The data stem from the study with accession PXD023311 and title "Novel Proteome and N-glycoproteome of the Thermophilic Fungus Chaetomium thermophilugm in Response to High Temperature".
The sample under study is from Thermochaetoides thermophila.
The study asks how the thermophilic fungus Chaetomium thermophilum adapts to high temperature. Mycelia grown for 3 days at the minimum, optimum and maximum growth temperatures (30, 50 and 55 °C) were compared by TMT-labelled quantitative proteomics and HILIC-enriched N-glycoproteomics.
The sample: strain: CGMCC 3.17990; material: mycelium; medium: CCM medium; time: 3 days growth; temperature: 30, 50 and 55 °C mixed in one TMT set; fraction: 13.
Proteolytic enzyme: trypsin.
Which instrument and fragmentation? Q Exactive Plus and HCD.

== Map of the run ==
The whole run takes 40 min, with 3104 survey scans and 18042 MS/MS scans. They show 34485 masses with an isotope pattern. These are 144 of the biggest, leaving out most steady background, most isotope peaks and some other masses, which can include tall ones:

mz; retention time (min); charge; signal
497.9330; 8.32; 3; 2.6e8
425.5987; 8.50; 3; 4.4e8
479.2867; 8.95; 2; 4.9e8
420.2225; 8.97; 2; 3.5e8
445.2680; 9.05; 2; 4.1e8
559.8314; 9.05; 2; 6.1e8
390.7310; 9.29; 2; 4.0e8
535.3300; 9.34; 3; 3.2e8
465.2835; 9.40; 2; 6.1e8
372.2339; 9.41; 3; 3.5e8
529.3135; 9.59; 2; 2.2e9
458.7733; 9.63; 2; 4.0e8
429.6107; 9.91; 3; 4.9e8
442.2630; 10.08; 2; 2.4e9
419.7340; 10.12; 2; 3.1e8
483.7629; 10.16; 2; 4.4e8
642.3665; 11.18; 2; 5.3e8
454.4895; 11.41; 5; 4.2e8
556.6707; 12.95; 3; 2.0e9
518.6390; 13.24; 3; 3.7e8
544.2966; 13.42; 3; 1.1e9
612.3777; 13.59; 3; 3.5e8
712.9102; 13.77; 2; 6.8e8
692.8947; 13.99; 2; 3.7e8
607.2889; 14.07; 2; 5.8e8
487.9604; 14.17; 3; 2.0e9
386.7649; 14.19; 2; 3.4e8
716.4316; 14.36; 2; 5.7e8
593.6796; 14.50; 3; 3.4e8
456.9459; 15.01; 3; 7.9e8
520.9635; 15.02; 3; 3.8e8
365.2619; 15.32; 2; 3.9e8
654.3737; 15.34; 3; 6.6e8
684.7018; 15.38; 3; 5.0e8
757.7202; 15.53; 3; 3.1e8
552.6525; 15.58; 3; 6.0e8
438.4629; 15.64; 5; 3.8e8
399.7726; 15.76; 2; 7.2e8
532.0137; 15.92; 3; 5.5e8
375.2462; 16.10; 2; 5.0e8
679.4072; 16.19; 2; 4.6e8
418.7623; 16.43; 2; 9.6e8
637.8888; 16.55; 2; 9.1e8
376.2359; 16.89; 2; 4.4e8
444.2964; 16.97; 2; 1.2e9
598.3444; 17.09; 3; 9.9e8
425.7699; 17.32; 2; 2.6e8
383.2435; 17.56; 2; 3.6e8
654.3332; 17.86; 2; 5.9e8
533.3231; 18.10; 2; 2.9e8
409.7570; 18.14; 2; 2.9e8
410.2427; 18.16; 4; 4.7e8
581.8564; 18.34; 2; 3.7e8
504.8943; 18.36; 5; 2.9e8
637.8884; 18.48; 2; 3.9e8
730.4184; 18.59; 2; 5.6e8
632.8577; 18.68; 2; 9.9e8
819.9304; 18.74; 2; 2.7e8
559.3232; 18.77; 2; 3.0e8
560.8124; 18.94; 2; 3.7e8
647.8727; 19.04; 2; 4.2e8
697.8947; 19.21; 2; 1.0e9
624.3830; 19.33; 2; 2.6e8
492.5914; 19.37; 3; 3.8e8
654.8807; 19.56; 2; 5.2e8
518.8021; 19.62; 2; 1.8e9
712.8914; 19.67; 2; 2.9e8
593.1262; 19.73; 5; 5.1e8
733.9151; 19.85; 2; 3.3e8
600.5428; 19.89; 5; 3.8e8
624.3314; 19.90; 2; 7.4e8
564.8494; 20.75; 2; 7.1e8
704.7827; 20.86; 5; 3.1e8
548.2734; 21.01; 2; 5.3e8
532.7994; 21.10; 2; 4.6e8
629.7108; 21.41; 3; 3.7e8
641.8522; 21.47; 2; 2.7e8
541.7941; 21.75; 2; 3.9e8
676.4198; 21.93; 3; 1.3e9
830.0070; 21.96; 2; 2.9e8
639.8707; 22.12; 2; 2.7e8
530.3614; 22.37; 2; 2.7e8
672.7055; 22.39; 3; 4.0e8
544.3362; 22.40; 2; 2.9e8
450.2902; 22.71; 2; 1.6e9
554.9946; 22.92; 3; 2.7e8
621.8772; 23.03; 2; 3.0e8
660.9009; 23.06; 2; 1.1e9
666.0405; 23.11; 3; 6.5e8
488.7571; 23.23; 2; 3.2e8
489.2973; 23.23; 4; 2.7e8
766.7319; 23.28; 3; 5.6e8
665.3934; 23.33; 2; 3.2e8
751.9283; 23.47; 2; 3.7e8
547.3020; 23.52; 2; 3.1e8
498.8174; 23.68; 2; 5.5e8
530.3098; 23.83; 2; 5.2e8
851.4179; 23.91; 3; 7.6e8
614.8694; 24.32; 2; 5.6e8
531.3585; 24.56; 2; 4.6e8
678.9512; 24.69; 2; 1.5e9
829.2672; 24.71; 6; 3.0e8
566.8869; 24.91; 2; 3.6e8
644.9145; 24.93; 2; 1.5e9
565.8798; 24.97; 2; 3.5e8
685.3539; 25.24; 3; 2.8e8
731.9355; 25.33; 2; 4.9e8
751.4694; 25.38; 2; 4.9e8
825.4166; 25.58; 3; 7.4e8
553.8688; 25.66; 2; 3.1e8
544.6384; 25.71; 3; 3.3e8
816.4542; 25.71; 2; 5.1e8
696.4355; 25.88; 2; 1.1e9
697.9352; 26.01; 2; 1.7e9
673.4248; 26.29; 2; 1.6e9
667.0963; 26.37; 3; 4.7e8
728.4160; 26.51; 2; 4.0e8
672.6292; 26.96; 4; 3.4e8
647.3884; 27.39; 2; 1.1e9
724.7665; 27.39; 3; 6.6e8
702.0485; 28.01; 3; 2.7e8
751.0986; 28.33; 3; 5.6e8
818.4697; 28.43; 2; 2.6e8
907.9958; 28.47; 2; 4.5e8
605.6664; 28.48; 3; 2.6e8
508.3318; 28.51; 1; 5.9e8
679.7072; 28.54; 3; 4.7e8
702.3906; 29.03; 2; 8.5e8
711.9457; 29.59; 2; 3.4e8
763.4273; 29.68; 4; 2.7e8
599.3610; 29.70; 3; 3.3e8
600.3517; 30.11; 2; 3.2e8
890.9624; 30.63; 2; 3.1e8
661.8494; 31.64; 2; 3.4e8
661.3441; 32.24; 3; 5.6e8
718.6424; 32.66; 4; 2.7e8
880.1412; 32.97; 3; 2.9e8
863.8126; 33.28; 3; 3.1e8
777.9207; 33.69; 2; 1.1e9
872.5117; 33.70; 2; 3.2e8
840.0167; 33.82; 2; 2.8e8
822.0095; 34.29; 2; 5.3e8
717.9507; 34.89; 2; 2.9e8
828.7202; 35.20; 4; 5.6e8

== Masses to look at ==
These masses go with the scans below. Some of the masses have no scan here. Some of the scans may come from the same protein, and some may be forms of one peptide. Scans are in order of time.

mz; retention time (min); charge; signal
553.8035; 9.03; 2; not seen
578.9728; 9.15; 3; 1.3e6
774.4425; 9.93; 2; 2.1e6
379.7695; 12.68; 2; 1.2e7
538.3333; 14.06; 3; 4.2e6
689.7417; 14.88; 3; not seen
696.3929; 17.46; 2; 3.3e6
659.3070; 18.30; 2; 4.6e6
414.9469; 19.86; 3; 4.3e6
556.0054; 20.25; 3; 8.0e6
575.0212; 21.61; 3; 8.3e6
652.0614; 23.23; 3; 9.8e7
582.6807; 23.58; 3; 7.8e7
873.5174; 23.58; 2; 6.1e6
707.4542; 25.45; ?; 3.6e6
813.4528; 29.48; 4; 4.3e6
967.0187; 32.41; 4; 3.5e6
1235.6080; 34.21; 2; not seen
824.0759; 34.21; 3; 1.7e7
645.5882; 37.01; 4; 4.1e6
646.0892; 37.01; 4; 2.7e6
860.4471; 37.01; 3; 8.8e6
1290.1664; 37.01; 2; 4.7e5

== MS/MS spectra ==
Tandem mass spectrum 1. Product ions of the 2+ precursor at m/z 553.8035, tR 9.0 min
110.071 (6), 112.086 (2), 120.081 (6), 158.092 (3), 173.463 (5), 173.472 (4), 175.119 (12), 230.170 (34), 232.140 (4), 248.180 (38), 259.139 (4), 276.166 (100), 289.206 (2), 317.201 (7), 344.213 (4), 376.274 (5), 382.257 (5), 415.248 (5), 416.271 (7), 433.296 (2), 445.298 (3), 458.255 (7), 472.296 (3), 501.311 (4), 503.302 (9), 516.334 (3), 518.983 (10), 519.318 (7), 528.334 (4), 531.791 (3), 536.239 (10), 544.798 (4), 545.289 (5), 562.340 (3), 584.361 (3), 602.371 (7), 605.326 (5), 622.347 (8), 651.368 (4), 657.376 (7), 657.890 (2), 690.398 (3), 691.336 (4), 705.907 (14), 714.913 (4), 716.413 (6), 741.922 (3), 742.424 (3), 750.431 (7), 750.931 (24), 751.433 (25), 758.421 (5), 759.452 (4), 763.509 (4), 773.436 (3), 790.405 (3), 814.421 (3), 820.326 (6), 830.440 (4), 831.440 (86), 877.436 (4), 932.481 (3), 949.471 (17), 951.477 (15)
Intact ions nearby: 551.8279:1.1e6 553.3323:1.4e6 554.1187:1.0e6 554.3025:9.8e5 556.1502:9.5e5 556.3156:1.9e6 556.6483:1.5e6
Candidates:
* (tmt)-SVSVNDTR - very strong, 99%
Peak annotations: 175.12 is y1 +R, 276.17 is y2 +T, 691.34 is y6, 790.41 is y7 +V, 317.20 is b1 +(tmt)-S, 416.27 is b2 +V, 503.30 is b3 +S, 602.37 is b4 +V, 716.41 is b5 +N, 831.44 is b6 +D, 932.48 is b7 +T, 158.09 is y1-NH3, 259.14 is y2-NH3, 584.36 is b4-H2O, 814.42 is b6-NH3, 289.21 is a1, 544.80 is precursor-H2O^2, 545.29 is precursor-NH3^2, 112.09 is immonium R-NH3, 230.17 is whole tag

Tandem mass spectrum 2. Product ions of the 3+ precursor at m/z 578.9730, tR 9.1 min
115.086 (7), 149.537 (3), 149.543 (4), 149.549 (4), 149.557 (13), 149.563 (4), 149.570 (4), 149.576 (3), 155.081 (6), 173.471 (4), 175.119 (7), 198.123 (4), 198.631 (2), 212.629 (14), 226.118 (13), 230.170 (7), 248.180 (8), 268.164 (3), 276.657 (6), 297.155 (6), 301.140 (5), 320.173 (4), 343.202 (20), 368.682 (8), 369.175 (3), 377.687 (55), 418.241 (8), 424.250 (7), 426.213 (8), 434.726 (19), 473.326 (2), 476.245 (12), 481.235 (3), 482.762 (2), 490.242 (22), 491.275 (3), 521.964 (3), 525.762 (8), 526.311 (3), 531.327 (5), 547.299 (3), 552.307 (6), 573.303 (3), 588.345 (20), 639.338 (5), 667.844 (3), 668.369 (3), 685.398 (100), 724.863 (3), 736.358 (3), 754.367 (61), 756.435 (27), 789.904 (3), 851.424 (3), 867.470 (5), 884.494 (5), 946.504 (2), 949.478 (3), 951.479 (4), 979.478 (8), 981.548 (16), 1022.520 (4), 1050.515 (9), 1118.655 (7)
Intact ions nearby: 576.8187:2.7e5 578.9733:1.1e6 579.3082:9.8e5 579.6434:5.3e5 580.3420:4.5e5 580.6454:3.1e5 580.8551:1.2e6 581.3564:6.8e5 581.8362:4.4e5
Candidates:
* (tmt)-H(cam)QSDPQAPGLTAAR - strong, 90%
Peak annotations: 175.12 is y1 +R, 418.24 is y4 +TAA, 531.33 is y5 +L, 588.35 is y6 +G, 685.40 is y7 +P, 343.20 is y7^2, 756.44 is y8 +A, 884.49 is y9 +Q, 981.55 is y10 +P, 491.28 is y10^2, 424.25 is b1 +(tmt)-H(cam), 212.63 is b1^2, 552.31 is b2 +Q, 276.66 is b2^2, 639.34 is b3 +S, 320.17 is b3^2, 754.37 is b4 +D, 377.69 is b4^2, 851.42 is b5 +P, 426.21 is b5^2, 979.48 is b6 +Q, 490.24 is b6^2, 1050.52 is b7 +A, 525.76 is b7^2, 668.37 is y7-NH3, 867.47 is y9-NH3, 482.76 is y10-NH3^2, 736.36 is b4-H2O, 368.68 is b4-H2O^2, 369.18 is b4-NH3^2, 481.24 is b6-H2O^2, 951.48 is a6, 1022.52 is a7, 573.30 is precursor-NH3^3, 155.08 is int PG, 198.12 is int PQ-CO, 226.12 is int PQ, 268.16 is int PGL, 297.16 is int PQA, 230.17 is whole tag

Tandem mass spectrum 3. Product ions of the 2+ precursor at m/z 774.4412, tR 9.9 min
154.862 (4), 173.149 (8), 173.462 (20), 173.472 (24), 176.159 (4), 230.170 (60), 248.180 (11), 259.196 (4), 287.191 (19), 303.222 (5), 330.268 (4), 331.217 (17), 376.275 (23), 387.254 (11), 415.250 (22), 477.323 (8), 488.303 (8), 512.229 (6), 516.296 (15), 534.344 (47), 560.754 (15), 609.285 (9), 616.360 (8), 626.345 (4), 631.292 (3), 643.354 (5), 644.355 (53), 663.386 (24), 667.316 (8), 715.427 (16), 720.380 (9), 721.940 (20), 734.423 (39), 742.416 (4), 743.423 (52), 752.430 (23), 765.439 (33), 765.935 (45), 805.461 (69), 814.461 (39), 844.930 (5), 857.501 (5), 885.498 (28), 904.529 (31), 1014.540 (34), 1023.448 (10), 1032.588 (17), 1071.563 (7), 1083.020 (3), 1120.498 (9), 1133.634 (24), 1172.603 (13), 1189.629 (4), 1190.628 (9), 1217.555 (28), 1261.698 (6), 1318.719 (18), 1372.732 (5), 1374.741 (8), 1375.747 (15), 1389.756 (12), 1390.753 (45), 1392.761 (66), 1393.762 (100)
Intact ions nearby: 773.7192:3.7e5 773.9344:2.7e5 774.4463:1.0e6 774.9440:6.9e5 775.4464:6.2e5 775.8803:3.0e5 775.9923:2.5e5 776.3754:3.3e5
Candidates:
* (tmt)-GQTQVAAEGTK(tmt) - very strong, 99%
Peak annotations: 376.28 is y1 +K(tmt), 477.32 is y2 +T, 534.34 is y3 +G, 663.39 is y4 +E, 734.42 is y5 +A, 805.46 is y6 +A, 904.53 is y7 +V, 1032.59 is y8 +Q, 1133.63 is y9 +T, 1261.70 is y10 +Q, 287.19 is b1 +(tmt)-G, 415.25 is b2 +Q, 516.30 is b3 +T, 644.36 is b4 +Q, 743.42 is b5 +V, 814.46 is b6 +A, 885.50 is b7 +A, 1014.54 is b8 +E, 1071.56 is b9 +G, 1172.60 is b10 +T, 626.35 is b4-H2O, 259.20 is a1, 387.25 is a2, 488.30 is a3, 616.36 is a4, 715.43 is a5, 857.50 is a7, 765.44 is precursor-H2O^2, 765.94 is precursor-NH3^2, 230.17 is whole tag

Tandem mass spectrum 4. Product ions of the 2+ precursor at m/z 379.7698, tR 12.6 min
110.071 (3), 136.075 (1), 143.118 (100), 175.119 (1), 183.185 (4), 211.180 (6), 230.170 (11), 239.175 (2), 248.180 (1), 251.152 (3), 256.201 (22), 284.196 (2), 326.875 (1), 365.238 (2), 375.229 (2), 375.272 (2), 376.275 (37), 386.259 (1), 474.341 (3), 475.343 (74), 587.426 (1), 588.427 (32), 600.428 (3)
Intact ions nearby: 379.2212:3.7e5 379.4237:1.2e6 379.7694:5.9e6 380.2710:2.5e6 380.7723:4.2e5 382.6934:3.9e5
Candidates: no reliable match

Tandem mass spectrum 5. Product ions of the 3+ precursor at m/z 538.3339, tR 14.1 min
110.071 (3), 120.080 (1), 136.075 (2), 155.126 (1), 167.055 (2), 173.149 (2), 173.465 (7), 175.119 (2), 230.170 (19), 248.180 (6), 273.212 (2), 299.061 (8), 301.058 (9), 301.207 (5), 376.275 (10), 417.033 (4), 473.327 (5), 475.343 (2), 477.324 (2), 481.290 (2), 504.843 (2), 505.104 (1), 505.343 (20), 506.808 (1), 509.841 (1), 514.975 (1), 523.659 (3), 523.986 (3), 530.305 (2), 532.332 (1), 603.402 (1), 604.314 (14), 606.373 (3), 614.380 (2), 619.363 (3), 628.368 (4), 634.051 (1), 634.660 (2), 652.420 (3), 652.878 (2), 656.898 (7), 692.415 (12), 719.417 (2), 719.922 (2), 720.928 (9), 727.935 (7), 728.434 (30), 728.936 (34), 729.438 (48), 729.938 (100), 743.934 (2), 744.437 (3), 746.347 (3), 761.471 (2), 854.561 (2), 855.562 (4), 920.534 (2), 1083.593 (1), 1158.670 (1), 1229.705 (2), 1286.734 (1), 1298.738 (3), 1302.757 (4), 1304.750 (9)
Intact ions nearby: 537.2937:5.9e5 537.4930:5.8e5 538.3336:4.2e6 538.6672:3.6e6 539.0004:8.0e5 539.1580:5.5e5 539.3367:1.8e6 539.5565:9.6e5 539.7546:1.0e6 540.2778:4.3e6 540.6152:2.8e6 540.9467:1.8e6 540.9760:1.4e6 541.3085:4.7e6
Candidates:
* (tmt)-ATSDK(tmt)LYK(tmt) - moderate, 75%
* something else - very weak, 25%
Peak annotations: 376.28 is y1 +K(tmt), 652.42 is y3 +LY, 505.34 is y4^2 +K(tmt), 606.37 is y6^2 +SD, 656.90 is y7^2 +T, 301.21 is b1 +(tmt)-A, 604.31 is b4 +TSD, 481.29 is b5^2 +K(tmt), 619.36 is b7^2 +LY, 273.21 is a1, 532.33 is precursor-H2O^3, 136.08 is immonium Y, 230.17 is whole tag

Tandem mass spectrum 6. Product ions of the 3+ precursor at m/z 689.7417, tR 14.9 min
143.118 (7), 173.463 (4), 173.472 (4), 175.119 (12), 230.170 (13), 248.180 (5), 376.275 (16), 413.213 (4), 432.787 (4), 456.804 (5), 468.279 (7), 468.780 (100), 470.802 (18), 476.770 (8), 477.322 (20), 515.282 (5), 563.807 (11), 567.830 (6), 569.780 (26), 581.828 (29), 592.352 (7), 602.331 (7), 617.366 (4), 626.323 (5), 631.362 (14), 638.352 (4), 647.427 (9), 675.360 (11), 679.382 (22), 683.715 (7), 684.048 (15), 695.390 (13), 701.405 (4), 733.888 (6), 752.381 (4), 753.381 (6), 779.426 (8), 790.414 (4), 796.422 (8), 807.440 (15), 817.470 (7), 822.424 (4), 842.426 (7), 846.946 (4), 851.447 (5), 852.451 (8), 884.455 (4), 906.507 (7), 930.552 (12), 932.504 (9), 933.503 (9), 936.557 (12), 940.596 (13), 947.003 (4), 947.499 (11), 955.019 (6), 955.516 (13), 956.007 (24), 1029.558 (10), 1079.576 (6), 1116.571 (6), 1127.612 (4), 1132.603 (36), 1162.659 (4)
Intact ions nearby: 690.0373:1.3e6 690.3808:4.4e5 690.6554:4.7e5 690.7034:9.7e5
Candidates:
* (tmt)-K(tmt)GAPQPPPLEGC(cam)K(tmt) selected as M+1 - weak, 45%
* something else - weak, 55%
Peak annotations: 376.28 is y1 +K(tmt), 932.50 is y6, 1029.56 is y7 +P, 515.28 is y7^2, 563.81 is y8^2 +P, 940.60 is b5, 470.80 is b5^2, 230.17 is whole tag, 933.50 is y6+i

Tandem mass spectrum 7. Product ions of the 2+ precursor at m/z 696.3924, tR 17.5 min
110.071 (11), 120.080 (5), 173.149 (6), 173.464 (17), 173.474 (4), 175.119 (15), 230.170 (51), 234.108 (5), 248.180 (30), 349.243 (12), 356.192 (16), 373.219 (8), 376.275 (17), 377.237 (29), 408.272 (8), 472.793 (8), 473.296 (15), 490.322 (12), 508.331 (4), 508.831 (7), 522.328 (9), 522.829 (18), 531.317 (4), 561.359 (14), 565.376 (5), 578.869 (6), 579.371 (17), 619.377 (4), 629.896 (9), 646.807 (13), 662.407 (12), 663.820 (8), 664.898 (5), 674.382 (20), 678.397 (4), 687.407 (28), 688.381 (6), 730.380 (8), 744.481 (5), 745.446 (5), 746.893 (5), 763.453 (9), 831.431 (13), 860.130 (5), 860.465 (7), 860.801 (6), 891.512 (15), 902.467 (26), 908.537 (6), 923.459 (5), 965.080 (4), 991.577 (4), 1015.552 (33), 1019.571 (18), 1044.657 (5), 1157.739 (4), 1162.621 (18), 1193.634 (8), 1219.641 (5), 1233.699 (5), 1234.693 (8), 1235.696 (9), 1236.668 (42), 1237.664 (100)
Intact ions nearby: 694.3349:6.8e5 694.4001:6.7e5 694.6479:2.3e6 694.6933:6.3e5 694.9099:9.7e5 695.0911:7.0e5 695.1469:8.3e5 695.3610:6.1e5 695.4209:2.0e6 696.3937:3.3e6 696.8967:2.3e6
Candidates:
* (tmt)-FLATTQQPTR - very strong, 99%
Peak annotations: 175.12 is y1 +R, 373.22 is y3 +PT, 730.38 is y6 +TQQ, 831.43 is y7 +T, 902.47 is y8 +A, 1015.55 is y9 +L, 377.24 is b1 +(tmt)-F, 490.32 is b2 +L, 561.36 is b3 +A, 662.41 is b4 +T, 763.45 is b5 +T, 891.51 is b6 +Q, 1019.57 is b7 +Q, 356.19 is y3-NH3, 745.45 is b5-H2O, 349.24 is a1, 991.58 is a7, 120.08 is immonium F, 230.17 is whole tag

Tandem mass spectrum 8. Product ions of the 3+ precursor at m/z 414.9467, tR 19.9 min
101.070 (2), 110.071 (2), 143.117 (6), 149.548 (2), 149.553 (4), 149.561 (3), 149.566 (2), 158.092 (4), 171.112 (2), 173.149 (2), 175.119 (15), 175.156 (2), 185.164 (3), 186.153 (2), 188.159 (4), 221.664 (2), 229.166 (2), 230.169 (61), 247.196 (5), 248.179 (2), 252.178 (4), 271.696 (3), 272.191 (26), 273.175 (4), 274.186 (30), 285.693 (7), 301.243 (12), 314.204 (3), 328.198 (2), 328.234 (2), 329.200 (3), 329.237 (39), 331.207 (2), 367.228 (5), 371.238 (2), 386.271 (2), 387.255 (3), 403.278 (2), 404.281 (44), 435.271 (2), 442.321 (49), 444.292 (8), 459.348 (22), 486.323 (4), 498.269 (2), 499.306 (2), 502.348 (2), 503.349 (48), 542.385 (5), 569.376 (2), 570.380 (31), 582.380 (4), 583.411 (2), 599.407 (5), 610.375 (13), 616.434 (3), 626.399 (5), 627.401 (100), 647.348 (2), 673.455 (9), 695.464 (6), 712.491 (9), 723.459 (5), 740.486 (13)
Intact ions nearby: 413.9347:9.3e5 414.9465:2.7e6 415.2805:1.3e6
Candidates: no peptide assigned

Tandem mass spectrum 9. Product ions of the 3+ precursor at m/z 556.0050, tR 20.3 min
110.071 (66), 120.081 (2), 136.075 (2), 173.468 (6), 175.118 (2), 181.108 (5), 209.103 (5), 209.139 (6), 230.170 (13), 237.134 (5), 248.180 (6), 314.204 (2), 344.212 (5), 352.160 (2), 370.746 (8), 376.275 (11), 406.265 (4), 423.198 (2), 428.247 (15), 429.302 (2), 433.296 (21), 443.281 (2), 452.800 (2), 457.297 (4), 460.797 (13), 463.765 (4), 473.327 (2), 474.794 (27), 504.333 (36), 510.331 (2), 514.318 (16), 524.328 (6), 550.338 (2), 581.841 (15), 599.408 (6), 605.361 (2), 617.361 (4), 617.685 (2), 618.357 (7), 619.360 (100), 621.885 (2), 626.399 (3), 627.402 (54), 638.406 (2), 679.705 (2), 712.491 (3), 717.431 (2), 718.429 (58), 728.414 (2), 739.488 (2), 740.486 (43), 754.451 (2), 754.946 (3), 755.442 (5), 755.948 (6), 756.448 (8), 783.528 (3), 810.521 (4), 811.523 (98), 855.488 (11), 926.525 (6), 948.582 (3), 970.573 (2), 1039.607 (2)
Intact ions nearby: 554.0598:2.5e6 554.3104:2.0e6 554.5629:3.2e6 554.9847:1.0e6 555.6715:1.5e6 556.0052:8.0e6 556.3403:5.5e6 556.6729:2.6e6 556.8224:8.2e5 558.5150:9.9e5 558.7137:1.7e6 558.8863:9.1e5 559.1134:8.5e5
Candidates:
* (tmt)-NIGIIAHVDAGK(tmt) - very strong, 99%
Peak annotations: 376.28 is y1 +K(tmt), 433.30 is y2 +G, 504.33 is y3 +A, 619.36 is y4 +D, 718.43 is y5 +V, 855.49 is y6 +H, 428.25 is y6^2, 926.53 is y7 +A, 463.77 is y7^2, 1039.61 is y8 +I, 605.36 is y10^2 +GI, 344.21 is b1 +(tmt)-N, 457.30 is b2 +I, 514.32 is b3 +G, 627.40 is b4 +I, 740.49 is b5 +I, 811.52 is b6 +A, 948.58 is b7 +H, 474.79 is b7^2, 524.33 is b8^2 +V, 581.84 is b9^2 +D, 617.36 is b10^2 +A, 429.30 is a2, 599.41 is a4, 712.49 is a5, 783.53 is a6, 181.11 is int AH-CO, 209.10 is int AH, 209.14 is int HV-CO, 237.13 is int HV, 352.16 is int HVD, 423.20 is int AHVD, 110.07 is immonium H, 230.17 is whole tag

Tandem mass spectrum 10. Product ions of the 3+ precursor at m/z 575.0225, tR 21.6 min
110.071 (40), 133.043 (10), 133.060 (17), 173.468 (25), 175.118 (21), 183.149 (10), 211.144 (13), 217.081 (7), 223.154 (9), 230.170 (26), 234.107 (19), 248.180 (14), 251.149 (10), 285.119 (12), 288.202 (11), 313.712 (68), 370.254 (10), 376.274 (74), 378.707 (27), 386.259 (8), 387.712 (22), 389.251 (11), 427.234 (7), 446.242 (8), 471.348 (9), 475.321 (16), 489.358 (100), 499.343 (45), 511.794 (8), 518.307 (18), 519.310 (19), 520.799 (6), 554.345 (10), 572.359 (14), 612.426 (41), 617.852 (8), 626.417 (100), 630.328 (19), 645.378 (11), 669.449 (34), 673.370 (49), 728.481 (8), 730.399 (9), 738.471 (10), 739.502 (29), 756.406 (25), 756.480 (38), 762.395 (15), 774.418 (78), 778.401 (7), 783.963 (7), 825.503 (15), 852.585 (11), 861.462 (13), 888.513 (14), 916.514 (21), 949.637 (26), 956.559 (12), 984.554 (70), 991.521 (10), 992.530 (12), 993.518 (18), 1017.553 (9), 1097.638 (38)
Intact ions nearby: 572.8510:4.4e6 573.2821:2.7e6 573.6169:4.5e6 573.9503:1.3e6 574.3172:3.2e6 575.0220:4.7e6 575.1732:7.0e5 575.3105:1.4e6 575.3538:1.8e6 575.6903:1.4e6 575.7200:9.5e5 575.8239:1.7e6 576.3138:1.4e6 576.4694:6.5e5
Candidates:
* (tmt)-SEQVTPLIHLK(tmt) - very strong, 99%
Peak annotations: 376.27 is y1 +K(tmt), 489.36 is y2 +L, 626.42 is y3 +H, 313.71 is y3^2, 739.50 is y4 +I, 370.25 is y4^2, 852.59 is y5 +L, 949.64 is y6 +P, 475.32 is y6^2, 446.24 is b2 +(tmt)-SE, 673.37 is b4 +QV, 774.42 is b5 +T, 984.55 is b7 +PL, 1097.64 is b8 +I, 617.85 is b9^2 +H, 471.35 is y2-H2O, 756.41 is b5-H2O, 645.38 is a4, 956.56 is a7, 183.15 is int PL-CO, 211.14 is int PL, 223.15 is int IH-CO, 251.15 is int IH, 110.07 is immonium H, 230.17 is whole tag

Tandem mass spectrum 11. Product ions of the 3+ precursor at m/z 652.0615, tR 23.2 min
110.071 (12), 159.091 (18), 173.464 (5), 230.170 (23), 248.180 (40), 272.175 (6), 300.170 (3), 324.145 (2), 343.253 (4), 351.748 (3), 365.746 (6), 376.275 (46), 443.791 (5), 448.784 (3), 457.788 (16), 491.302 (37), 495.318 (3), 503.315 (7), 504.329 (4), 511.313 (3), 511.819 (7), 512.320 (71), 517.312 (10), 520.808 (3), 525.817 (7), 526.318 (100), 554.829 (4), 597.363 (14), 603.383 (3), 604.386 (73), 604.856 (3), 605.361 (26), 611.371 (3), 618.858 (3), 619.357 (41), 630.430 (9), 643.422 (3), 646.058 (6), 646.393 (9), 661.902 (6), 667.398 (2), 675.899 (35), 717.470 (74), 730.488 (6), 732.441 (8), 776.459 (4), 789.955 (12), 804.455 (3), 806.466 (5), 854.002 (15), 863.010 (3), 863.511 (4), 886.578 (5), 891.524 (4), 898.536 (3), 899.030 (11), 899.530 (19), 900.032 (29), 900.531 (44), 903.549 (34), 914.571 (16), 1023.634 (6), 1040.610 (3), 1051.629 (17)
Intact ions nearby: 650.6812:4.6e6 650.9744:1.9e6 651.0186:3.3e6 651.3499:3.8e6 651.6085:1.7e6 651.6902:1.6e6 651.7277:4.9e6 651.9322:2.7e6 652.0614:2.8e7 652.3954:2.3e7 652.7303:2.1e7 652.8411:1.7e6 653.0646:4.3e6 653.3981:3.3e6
Candidates: not identified

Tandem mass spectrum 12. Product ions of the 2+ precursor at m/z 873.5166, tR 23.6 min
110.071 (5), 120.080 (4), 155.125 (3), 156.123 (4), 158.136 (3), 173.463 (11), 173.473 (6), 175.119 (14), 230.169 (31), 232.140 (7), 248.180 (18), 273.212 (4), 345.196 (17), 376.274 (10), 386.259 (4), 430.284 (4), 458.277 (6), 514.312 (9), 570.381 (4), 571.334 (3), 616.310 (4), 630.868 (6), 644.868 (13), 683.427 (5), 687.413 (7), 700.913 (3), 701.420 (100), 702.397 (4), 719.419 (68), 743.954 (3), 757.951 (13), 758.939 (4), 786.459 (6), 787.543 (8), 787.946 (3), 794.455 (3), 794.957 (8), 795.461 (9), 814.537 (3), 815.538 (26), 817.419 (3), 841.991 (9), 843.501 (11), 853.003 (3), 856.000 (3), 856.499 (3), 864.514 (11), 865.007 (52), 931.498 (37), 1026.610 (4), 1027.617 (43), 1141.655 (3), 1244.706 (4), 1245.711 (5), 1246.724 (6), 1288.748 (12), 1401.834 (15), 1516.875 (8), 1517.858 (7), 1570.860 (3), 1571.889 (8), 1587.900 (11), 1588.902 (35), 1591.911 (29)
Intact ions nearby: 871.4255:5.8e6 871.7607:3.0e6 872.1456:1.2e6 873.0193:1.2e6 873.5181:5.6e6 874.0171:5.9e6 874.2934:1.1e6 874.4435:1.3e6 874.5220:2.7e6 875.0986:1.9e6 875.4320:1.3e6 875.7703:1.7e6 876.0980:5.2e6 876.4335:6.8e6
Candidates:
* (tmt)-DIK(tmt)PDNFLIGR - very strong, 99%
Peak annotations: 175.12 is y1 +R, 232.14 is y2 +G, 719.42 is y6, 931.50 is y8 +PD, 345.20 is b1 +(tmt)-D, 458.28 is b2 +I, 815.54 is b3 +K(tmt), 1027.62 is b5 +PD, 514.31 is b5^2, 1141.66 is b6 +N, 571.33 is b6^2, 644.87 is b7^2 +F, 757.95 is b9^2 +LI, 786.46 is b10^2 +G, 702.40 is y6-NH3, 817.42 is y7-NH3, 430.28 is a2, 787.54 is a3, 864.51 is precursor-H2O^2, 865.01 is precursor-NH3^2, 683.43 is int IK(tmt)PD, 120.08 is immonium F, 230.17 is whole tag

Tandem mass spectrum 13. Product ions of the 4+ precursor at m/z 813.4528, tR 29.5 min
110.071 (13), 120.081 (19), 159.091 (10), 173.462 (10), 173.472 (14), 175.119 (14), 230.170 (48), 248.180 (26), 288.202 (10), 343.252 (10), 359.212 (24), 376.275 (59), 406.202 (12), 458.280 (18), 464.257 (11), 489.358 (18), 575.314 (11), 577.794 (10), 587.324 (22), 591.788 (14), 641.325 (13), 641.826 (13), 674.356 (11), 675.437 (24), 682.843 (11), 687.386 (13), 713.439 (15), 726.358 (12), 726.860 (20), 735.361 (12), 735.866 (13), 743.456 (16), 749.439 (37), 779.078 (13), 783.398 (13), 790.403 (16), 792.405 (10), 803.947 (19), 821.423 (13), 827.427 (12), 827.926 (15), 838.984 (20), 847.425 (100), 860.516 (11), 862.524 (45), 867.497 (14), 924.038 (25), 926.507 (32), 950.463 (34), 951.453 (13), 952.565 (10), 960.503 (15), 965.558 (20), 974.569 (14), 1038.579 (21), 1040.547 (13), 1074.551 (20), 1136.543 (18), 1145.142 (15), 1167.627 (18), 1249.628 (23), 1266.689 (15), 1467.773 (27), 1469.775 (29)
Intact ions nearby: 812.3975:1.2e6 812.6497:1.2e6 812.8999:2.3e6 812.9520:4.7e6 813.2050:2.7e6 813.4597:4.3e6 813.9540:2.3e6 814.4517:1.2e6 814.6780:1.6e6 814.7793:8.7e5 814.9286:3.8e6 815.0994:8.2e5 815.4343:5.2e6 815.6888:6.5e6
Candidates:
* (tmt)-IFTSALVEDNK(tmt)GLTVQNIGSQSAELR selected as M+2 - very strong, 99%
Peak annotations: 175.12 is y1 +R, 288.20 is y2 +L, 575.31 is y5 +SAE, 790.40 is y7 +SQ, 847.43 is y8 +G, 960.50 is y9 +I, 1074.55 is y10 +N, 965.56 is y16^2, 343.25 is b1 +(tmt)-I, 749.44 is b5, 862.52 is b6 +L, 838.98 is b11^2, 867.50 is b12^2 +G, 924.04 is b13^2 +L, 974.57 is b14^2 +T, 1145.14 is b17^2 +VQN, 120.08 is immonium F, 230.17 is whole tag

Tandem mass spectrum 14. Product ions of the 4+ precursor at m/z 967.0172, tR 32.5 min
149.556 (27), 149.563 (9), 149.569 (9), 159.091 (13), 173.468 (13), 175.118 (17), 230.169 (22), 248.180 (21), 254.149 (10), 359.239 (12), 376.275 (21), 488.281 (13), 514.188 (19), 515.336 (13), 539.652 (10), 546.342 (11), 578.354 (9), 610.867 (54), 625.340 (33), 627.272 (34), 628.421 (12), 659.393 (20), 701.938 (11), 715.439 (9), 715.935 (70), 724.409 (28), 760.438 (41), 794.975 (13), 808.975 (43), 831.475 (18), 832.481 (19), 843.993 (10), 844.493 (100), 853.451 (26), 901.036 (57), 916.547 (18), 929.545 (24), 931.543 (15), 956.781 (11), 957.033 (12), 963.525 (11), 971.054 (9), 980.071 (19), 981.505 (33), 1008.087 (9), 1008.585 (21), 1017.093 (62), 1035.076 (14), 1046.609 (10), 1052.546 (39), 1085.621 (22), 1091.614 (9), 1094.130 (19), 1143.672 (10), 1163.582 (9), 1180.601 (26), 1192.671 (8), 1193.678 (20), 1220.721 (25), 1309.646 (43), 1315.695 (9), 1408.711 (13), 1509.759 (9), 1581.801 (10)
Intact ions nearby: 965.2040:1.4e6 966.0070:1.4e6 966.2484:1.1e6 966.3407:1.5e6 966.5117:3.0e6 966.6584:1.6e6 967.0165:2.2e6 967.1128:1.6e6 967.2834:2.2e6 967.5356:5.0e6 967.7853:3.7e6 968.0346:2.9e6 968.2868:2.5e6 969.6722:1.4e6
Candidates: not identified

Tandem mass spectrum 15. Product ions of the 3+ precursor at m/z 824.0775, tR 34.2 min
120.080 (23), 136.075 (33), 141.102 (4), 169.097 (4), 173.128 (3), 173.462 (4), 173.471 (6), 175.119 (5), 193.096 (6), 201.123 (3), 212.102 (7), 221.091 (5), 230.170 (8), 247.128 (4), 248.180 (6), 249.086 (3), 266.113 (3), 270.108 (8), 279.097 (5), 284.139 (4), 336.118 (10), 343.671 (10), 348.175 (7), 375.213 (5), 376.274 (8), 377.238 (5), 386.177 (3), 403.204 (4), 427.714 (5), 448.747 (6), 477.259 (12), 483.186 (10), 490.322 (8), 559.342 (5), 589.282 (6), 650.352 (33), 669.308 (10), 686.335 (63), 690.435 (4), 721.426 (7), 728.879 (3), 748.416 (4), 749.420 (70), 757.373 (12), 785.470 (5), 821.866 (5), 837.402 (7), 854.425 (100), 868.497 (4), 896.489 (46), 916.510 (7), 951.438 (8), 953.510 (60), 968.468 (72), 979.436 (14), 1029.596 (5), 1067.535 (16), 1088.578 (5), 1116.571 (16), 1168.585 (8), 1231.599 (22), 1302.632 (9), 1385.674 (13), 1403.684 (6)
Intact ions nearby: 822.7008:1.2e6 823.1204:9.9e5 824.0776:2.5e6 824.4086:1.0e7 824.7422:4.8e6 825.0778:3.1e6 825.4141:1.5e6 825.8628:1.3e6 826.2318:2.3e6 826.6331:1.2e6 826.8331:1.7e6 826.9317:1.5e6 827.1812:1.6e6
Candidates:
* (tmt)-FLC(cam)VFGYDATVNPAPWNNR - very strong, 99%
Peak annotations: 175.12 is y1 +R, 403.20 is y3 +NN, 589.28 is y4 +W, 686.34 is y5 +P, 343.67 is y5^2, 757.37 is y6 +A, 854.43 is y7 +P, 427.71 is y7^2, 968.47 is y8 +N, 1067.54 is y9 +V, 1168.59 is y10 +T, 377.24 is b1 +(tmt)-F, 490.32 is b2 +L, 650.35 is b3 +C(cam), 749.42 is b4 +V, 896.49 is b5 +F, 953.51 is b6 +G, 1116.57 is b7 +Y, 1231.60 is b8 +D, 1302.63 is b9 +A, 1403.68 is b10 +T, 386.18 is y3-NH3, 669.31 is y5-NH3, 837.40 is y7-NH3, 951.44 is y8-NH3, 1385.67 is b10-H2O, 721.43 is a4, 868.50 is a5, 1088.58 is a7, 141.10 is int PA-CO, 169.10 is int PA, 173.13 is int TV-CO, 193.10 is int GY-CO, 201.12 is int TV, 212.10 is int NP, 221.09 is int GY, 279.10 is int YD, 284.14 is int PW, 336.12 is int GYD, 483.19 is int FGYD, 120.08 is immonium F, 136.08 is immonium Y, 230.17 is whole tag

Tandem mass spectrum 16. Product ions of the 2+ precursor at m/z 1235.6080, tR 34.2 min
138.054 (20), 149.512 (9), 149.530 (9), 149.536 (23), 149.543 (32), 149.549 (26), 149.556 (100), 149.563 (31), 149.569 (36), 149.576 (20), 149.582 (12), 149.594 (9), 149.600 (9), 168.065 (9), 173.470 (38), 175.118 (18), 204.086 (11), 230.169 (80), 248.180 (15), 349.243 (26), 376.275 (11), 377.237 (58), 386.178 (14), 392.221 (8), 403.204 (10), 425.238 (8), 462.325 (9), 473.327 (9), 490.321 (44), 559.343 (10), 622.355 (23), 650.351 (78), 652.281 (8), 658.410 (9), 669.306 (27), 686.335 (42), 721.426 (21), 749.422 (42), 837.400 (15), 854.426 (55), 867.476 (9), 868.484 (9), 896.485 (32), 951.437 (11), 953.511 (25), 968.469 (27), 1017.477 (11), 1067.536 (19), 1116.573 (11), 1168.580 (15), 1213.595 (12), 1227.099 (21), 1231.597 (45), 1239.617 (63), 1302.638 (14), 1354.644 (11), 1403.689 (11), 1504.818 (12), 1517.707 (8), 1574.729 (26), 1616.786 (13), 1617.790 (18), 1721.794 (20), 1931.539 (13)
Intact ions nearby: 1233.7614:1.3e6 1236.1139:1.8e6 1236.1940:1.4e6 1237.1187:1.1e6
The same neutral mass as scan 15, in a different charge state and at about the same time. The peaks in common include scan 15's b10, y1, y3, y5, y7, y8, y9 and y10.
Candidates:
* (tmt)-FLC(cam)VFGYDATVNPAPWNNR - very strong, 99%
Peak annotations: 175.12 is y1 +R, 403.20 is y3 +NN, 686.34 is y5 +PW, 854.43 is y7 +PA, 968.47 is y8 +N, 1067.54 is y9 +V, 1168.58 is y10 +T, 1239.62 is y11 +A, 1354.64 is y12 +D, 1517.71 is y13 +Y, 1574.73 is y14 +G, 1721.79 is y15 +F, 377.24 is b1 +(tmt)-F, 490.32 is b2 +L, 650.35 is b3 +C(cam), 749.42 is b4 +V, 896.49 is b5 +F, 953.51 is b6 +G, 1116.57 is b7 +Y, 1231.60 is b8 +D, 1302.64 is b9 +A, 1403.69 is b10 +T, 1616.79 is b12 +VN, 386.18 is y3-NH3, 669.31 is y5-NH3, 837.40 is y7-NH3, 951.44 is y8-NH3, 1213.60 is b8-H2O, 349.24 is a1, 462.33 is a2, 622.36 is a3, 721.43 is a4, 1227.10 is precursor-NH3^2, 230.17 is whole tag, 1617.79 is b12+i

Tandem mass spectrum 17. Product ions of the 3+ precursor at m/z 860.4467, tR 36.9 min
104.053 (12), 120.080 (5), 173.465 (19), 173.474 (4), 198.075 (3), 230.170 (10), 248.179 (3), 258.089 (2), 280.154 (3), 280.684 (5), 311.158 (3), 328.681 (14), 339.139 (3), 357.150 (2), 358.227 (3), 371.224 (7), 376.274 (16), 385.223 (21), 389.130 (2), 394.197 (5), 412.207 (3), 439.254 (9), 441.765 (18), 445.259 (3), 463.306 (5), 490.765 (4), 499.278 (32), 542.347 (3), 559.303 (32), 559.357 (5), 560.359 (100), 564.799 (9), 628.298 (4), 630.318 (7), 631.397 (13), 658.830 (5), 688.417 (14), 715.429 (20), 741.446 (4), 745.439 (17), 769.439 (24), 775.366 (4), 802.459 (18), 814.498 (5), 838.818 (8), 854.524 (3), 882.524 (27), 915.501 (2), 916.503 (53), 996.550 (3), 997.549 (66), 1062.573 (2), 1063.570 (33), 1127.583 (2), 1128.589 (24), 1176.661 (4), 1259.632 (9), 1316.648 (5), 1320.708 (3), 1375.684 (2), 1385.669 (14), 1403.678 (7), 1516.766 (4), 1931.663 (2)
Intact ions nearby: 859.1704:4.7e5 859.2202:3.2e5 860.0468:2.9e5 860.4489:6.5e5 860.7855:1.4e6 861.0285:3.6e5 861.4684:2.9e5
Candidates:
* (tmt)-QSNPLLDMMGSLFGGGGGAPSK(tmt) - very strong, 99%
Peak annotations: 376.27 is y1 +K(tmt), 463.31 is y2 +S, 560.36 is y3 +P, 280.68 is y3^2, 631.40 is y4 +A, 688.42 is y5 +G, 745.44 is y6 +G, 802.46 is y7 +G, 916.50 is y9 +GG, 1063.57 is y10 +F, 1176.66 is y11 +L, 1320.71 is y13 +GS, 358.23 is b1 +(tmt)-Q, 445.26 is b2 +S, 559.30 is b3 +N, 769.44 is b5 +PL, 882.52 is b6 +L, 997.55 is b7 +D, 1128.59 is b8 +M, 1259.63 is b9 +M, 1316.65 is b10 +G, 1403.68 is b11 +S, 1516.77 is b12 +L, 542.35 is y3-H2O, 1385.67 is b11-H2O, 741.45 is a5, 854.52 is a6, 1375.68 is a11, 439.25 is int PLLD, 104.05 is immonium M, 120.08 is immonium F, 230.17 is whole tag

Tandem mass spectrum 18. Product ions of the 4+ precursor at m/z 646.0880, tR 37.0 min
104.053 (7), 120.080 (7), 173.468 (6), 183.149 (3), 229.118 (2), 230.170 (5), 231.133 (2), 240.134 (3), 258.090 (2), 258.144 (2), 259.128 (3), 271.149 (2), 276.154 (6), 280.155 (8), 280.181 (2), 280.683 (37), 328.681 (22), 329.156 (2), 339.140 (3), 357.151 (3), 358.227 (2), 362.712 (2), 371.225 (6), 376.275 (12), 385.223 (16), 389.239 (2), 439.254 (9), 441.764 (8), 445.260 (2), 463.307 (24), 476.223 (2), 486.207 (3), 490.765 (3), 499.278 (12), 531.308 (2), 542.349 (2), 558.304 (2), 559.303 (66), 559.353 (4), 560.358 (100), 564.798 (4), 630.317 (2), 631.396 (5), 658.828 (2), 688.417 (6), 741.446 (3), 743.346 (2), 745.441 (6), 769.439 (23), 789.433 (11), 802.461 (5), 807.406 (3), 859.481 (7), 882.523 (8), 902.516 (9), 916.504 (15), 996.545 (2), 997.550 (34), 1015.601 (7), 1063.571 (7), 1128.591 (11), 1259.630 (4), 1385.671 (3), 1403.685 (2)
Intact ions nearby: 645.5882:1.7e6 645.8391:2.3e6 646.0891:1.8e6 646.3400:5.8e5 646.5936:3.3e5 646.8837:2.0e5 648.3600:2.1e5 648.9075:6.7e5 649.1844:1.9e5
Candidates:
* (tmt)-QSNPLLDMMGSLFGGGGGAPSK(tmt) selected as M+2 - very strong, 99%
Peak annotations: 376.28 is y1 +K(tmt), 463.31 is y2 +S, 560.36 is y3 +P, 280.68 is y3^2, 631.40 is y4 +A, 688.42 is y5 +G, 745.44 is y6 +G, 802.46 is y7 +G, 859.48 is y8 +G, 916.50 is y9 +G, 1063.57 is y10 +F, 358.23 is b1 +(tmt)-Q, 445.26 is b2 +S, 559.30 is b3 +N, 769.44 is b5 +PL, 882.52 is b6 +L, 997.55 is b7 +D, 1128.59 is b8 +M, 1259.63 is b9 +M, 1403.69 is b11 +GS, 542.35 is y3-H2O, 1385.67 is b11-H2O, 531.31 is a3, 741.45 is a5, 229.12 is int LD, 240.13 is int GSL-H2O, 258.14 is int GSL, 439.25 is int PLLD, 104.05 is immonium M, 120.08 is immonium F, 230.17 is whole tag

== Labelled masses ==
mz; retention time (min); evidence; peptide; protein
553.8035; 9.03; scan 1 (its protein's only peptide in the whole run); (tmt)-SVSVNDTR; von willebrand factor (VWF) type A domain-containing protein (G0S6B4) (rests on one peptide)
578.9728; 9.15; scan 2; (tmt)-H(cam)QSDPQAPGLTAAR; non-specific serine/threonine protein kinase (G0S9A6)
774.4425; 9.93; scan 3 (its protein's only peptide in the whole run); (tmt)-GQTQVAAEGTK(tmt); Poly [ADP-ribose] polymerase (G0SD40) (rests on one peptide)
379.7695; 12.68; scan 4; not assigned; -
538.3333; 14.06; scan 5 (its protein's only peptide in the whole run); (tmt)-ATSDK(tmt)LYK(tmt) (uncertain); 40S ribosomal protein S25 (G0S1Y9), if the peptide is right (rests on one peptide)
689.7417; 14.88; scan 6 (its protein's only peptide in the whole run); (tmt)-K(tmt)GAPQPPPLEGC(cam)K(tmt) selected as M+1 (only a guess); Poly [ADP-ribose] polymerase (G0SD40), if the peptide is right (rests on one peptide)
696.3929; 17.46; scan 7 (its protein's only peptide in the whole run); (tmt)-FLATTQQPTR; Uncharacterized protein (G0SBM6) (rests on one peptide)
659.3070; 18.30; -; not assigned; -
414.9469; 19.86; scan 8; not assigned; -
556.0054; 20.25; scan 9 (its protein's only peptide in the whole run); (tmt)-NIGIIAHVDAGK(tmt); Tr-type G domain-containing protein (G0S877) (rests on one peptide)
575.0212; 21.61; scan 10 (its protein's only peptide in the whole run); (tmt)-SEQVTPLIHLK(tmt); Threonine synthase (G0RZ80) (rests on one peptide)
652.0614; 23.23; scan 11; not assigned; -
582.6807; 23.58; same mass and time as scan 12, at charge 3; (tmt)-DIK(tmt)PDNFLIGR; non-specific serine/threonine protein kinase (G0S9A6)
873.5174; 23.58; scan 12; (tmt)-DIK(tmt)PDNFLIGR; non-specific serine/threonine protein kinase (G0S9A6)
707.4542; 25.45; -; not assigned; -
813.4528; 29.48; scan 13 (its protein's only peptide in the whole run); (tmt)-IFTSALVEDNK(tmt)GLTVQNIGSQSAELR selected as M+2; Uncharacterized protein (G0S7T3) (rests on one peptide)
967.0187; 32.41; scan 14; not assigned; -
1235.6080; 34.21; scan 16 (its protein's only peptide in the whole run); (tmt)-FLC(cam)VFGYDATVNPAPWNNR; Beta-glucosidase cel3A (G0S9P9) (rests on one peptide)
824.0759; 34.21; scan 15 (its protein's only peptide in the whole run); (tmt)-FLC(cam)VFGYDATVNPAPWNNR; Beta-glucosidase cel3A (G0S9P9) (rests on one peptide)
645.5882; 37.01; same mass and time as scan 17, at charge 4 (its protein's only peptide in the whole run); (tmt)-QSNPLLDMMGSLFGGGGGAPSK(tmt); Uncharacterized protein (G0S7T3) (rests on one peptide)
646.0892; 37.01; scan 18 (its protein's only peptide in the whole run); (tmt)-QSNPLLDMMGSLFGGGGGAPSK(tmt) selected as M+2; Uncharacterized protein (G0S7T3) (rests on one peptide)
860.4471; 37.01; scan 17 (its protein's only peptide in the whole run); (tmt)-QSNPLLDMMGSLFGGGGGAPSK(tmt); Uncharacterized protein (G0S7T3) (rests on one peptide)
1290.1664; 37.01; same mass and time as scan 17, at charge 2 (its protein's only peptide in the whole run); (tmt)-QSNPLLDMMGSLFGGGGGAPSK(tmt); Uncharacterized protein (G0S7T3) (rests on one peptide)

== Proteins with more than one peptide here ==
- Scans 2 and 12: 2 peptides of non-specific serine/threonine protein kinase (CTHT_0045140, G0S9A6, Chaetomium thermophilum). These scans cover residues 118-128 and 322-335 of its 444 residues.
- Scans 13, 17 and 18: 2 peptides of Uncharacterized protein (CTHT_0028730, G0S7T3, Chaetomium thermophilum). These scans cover residues 205-230 and 293-314 of its 329 residues.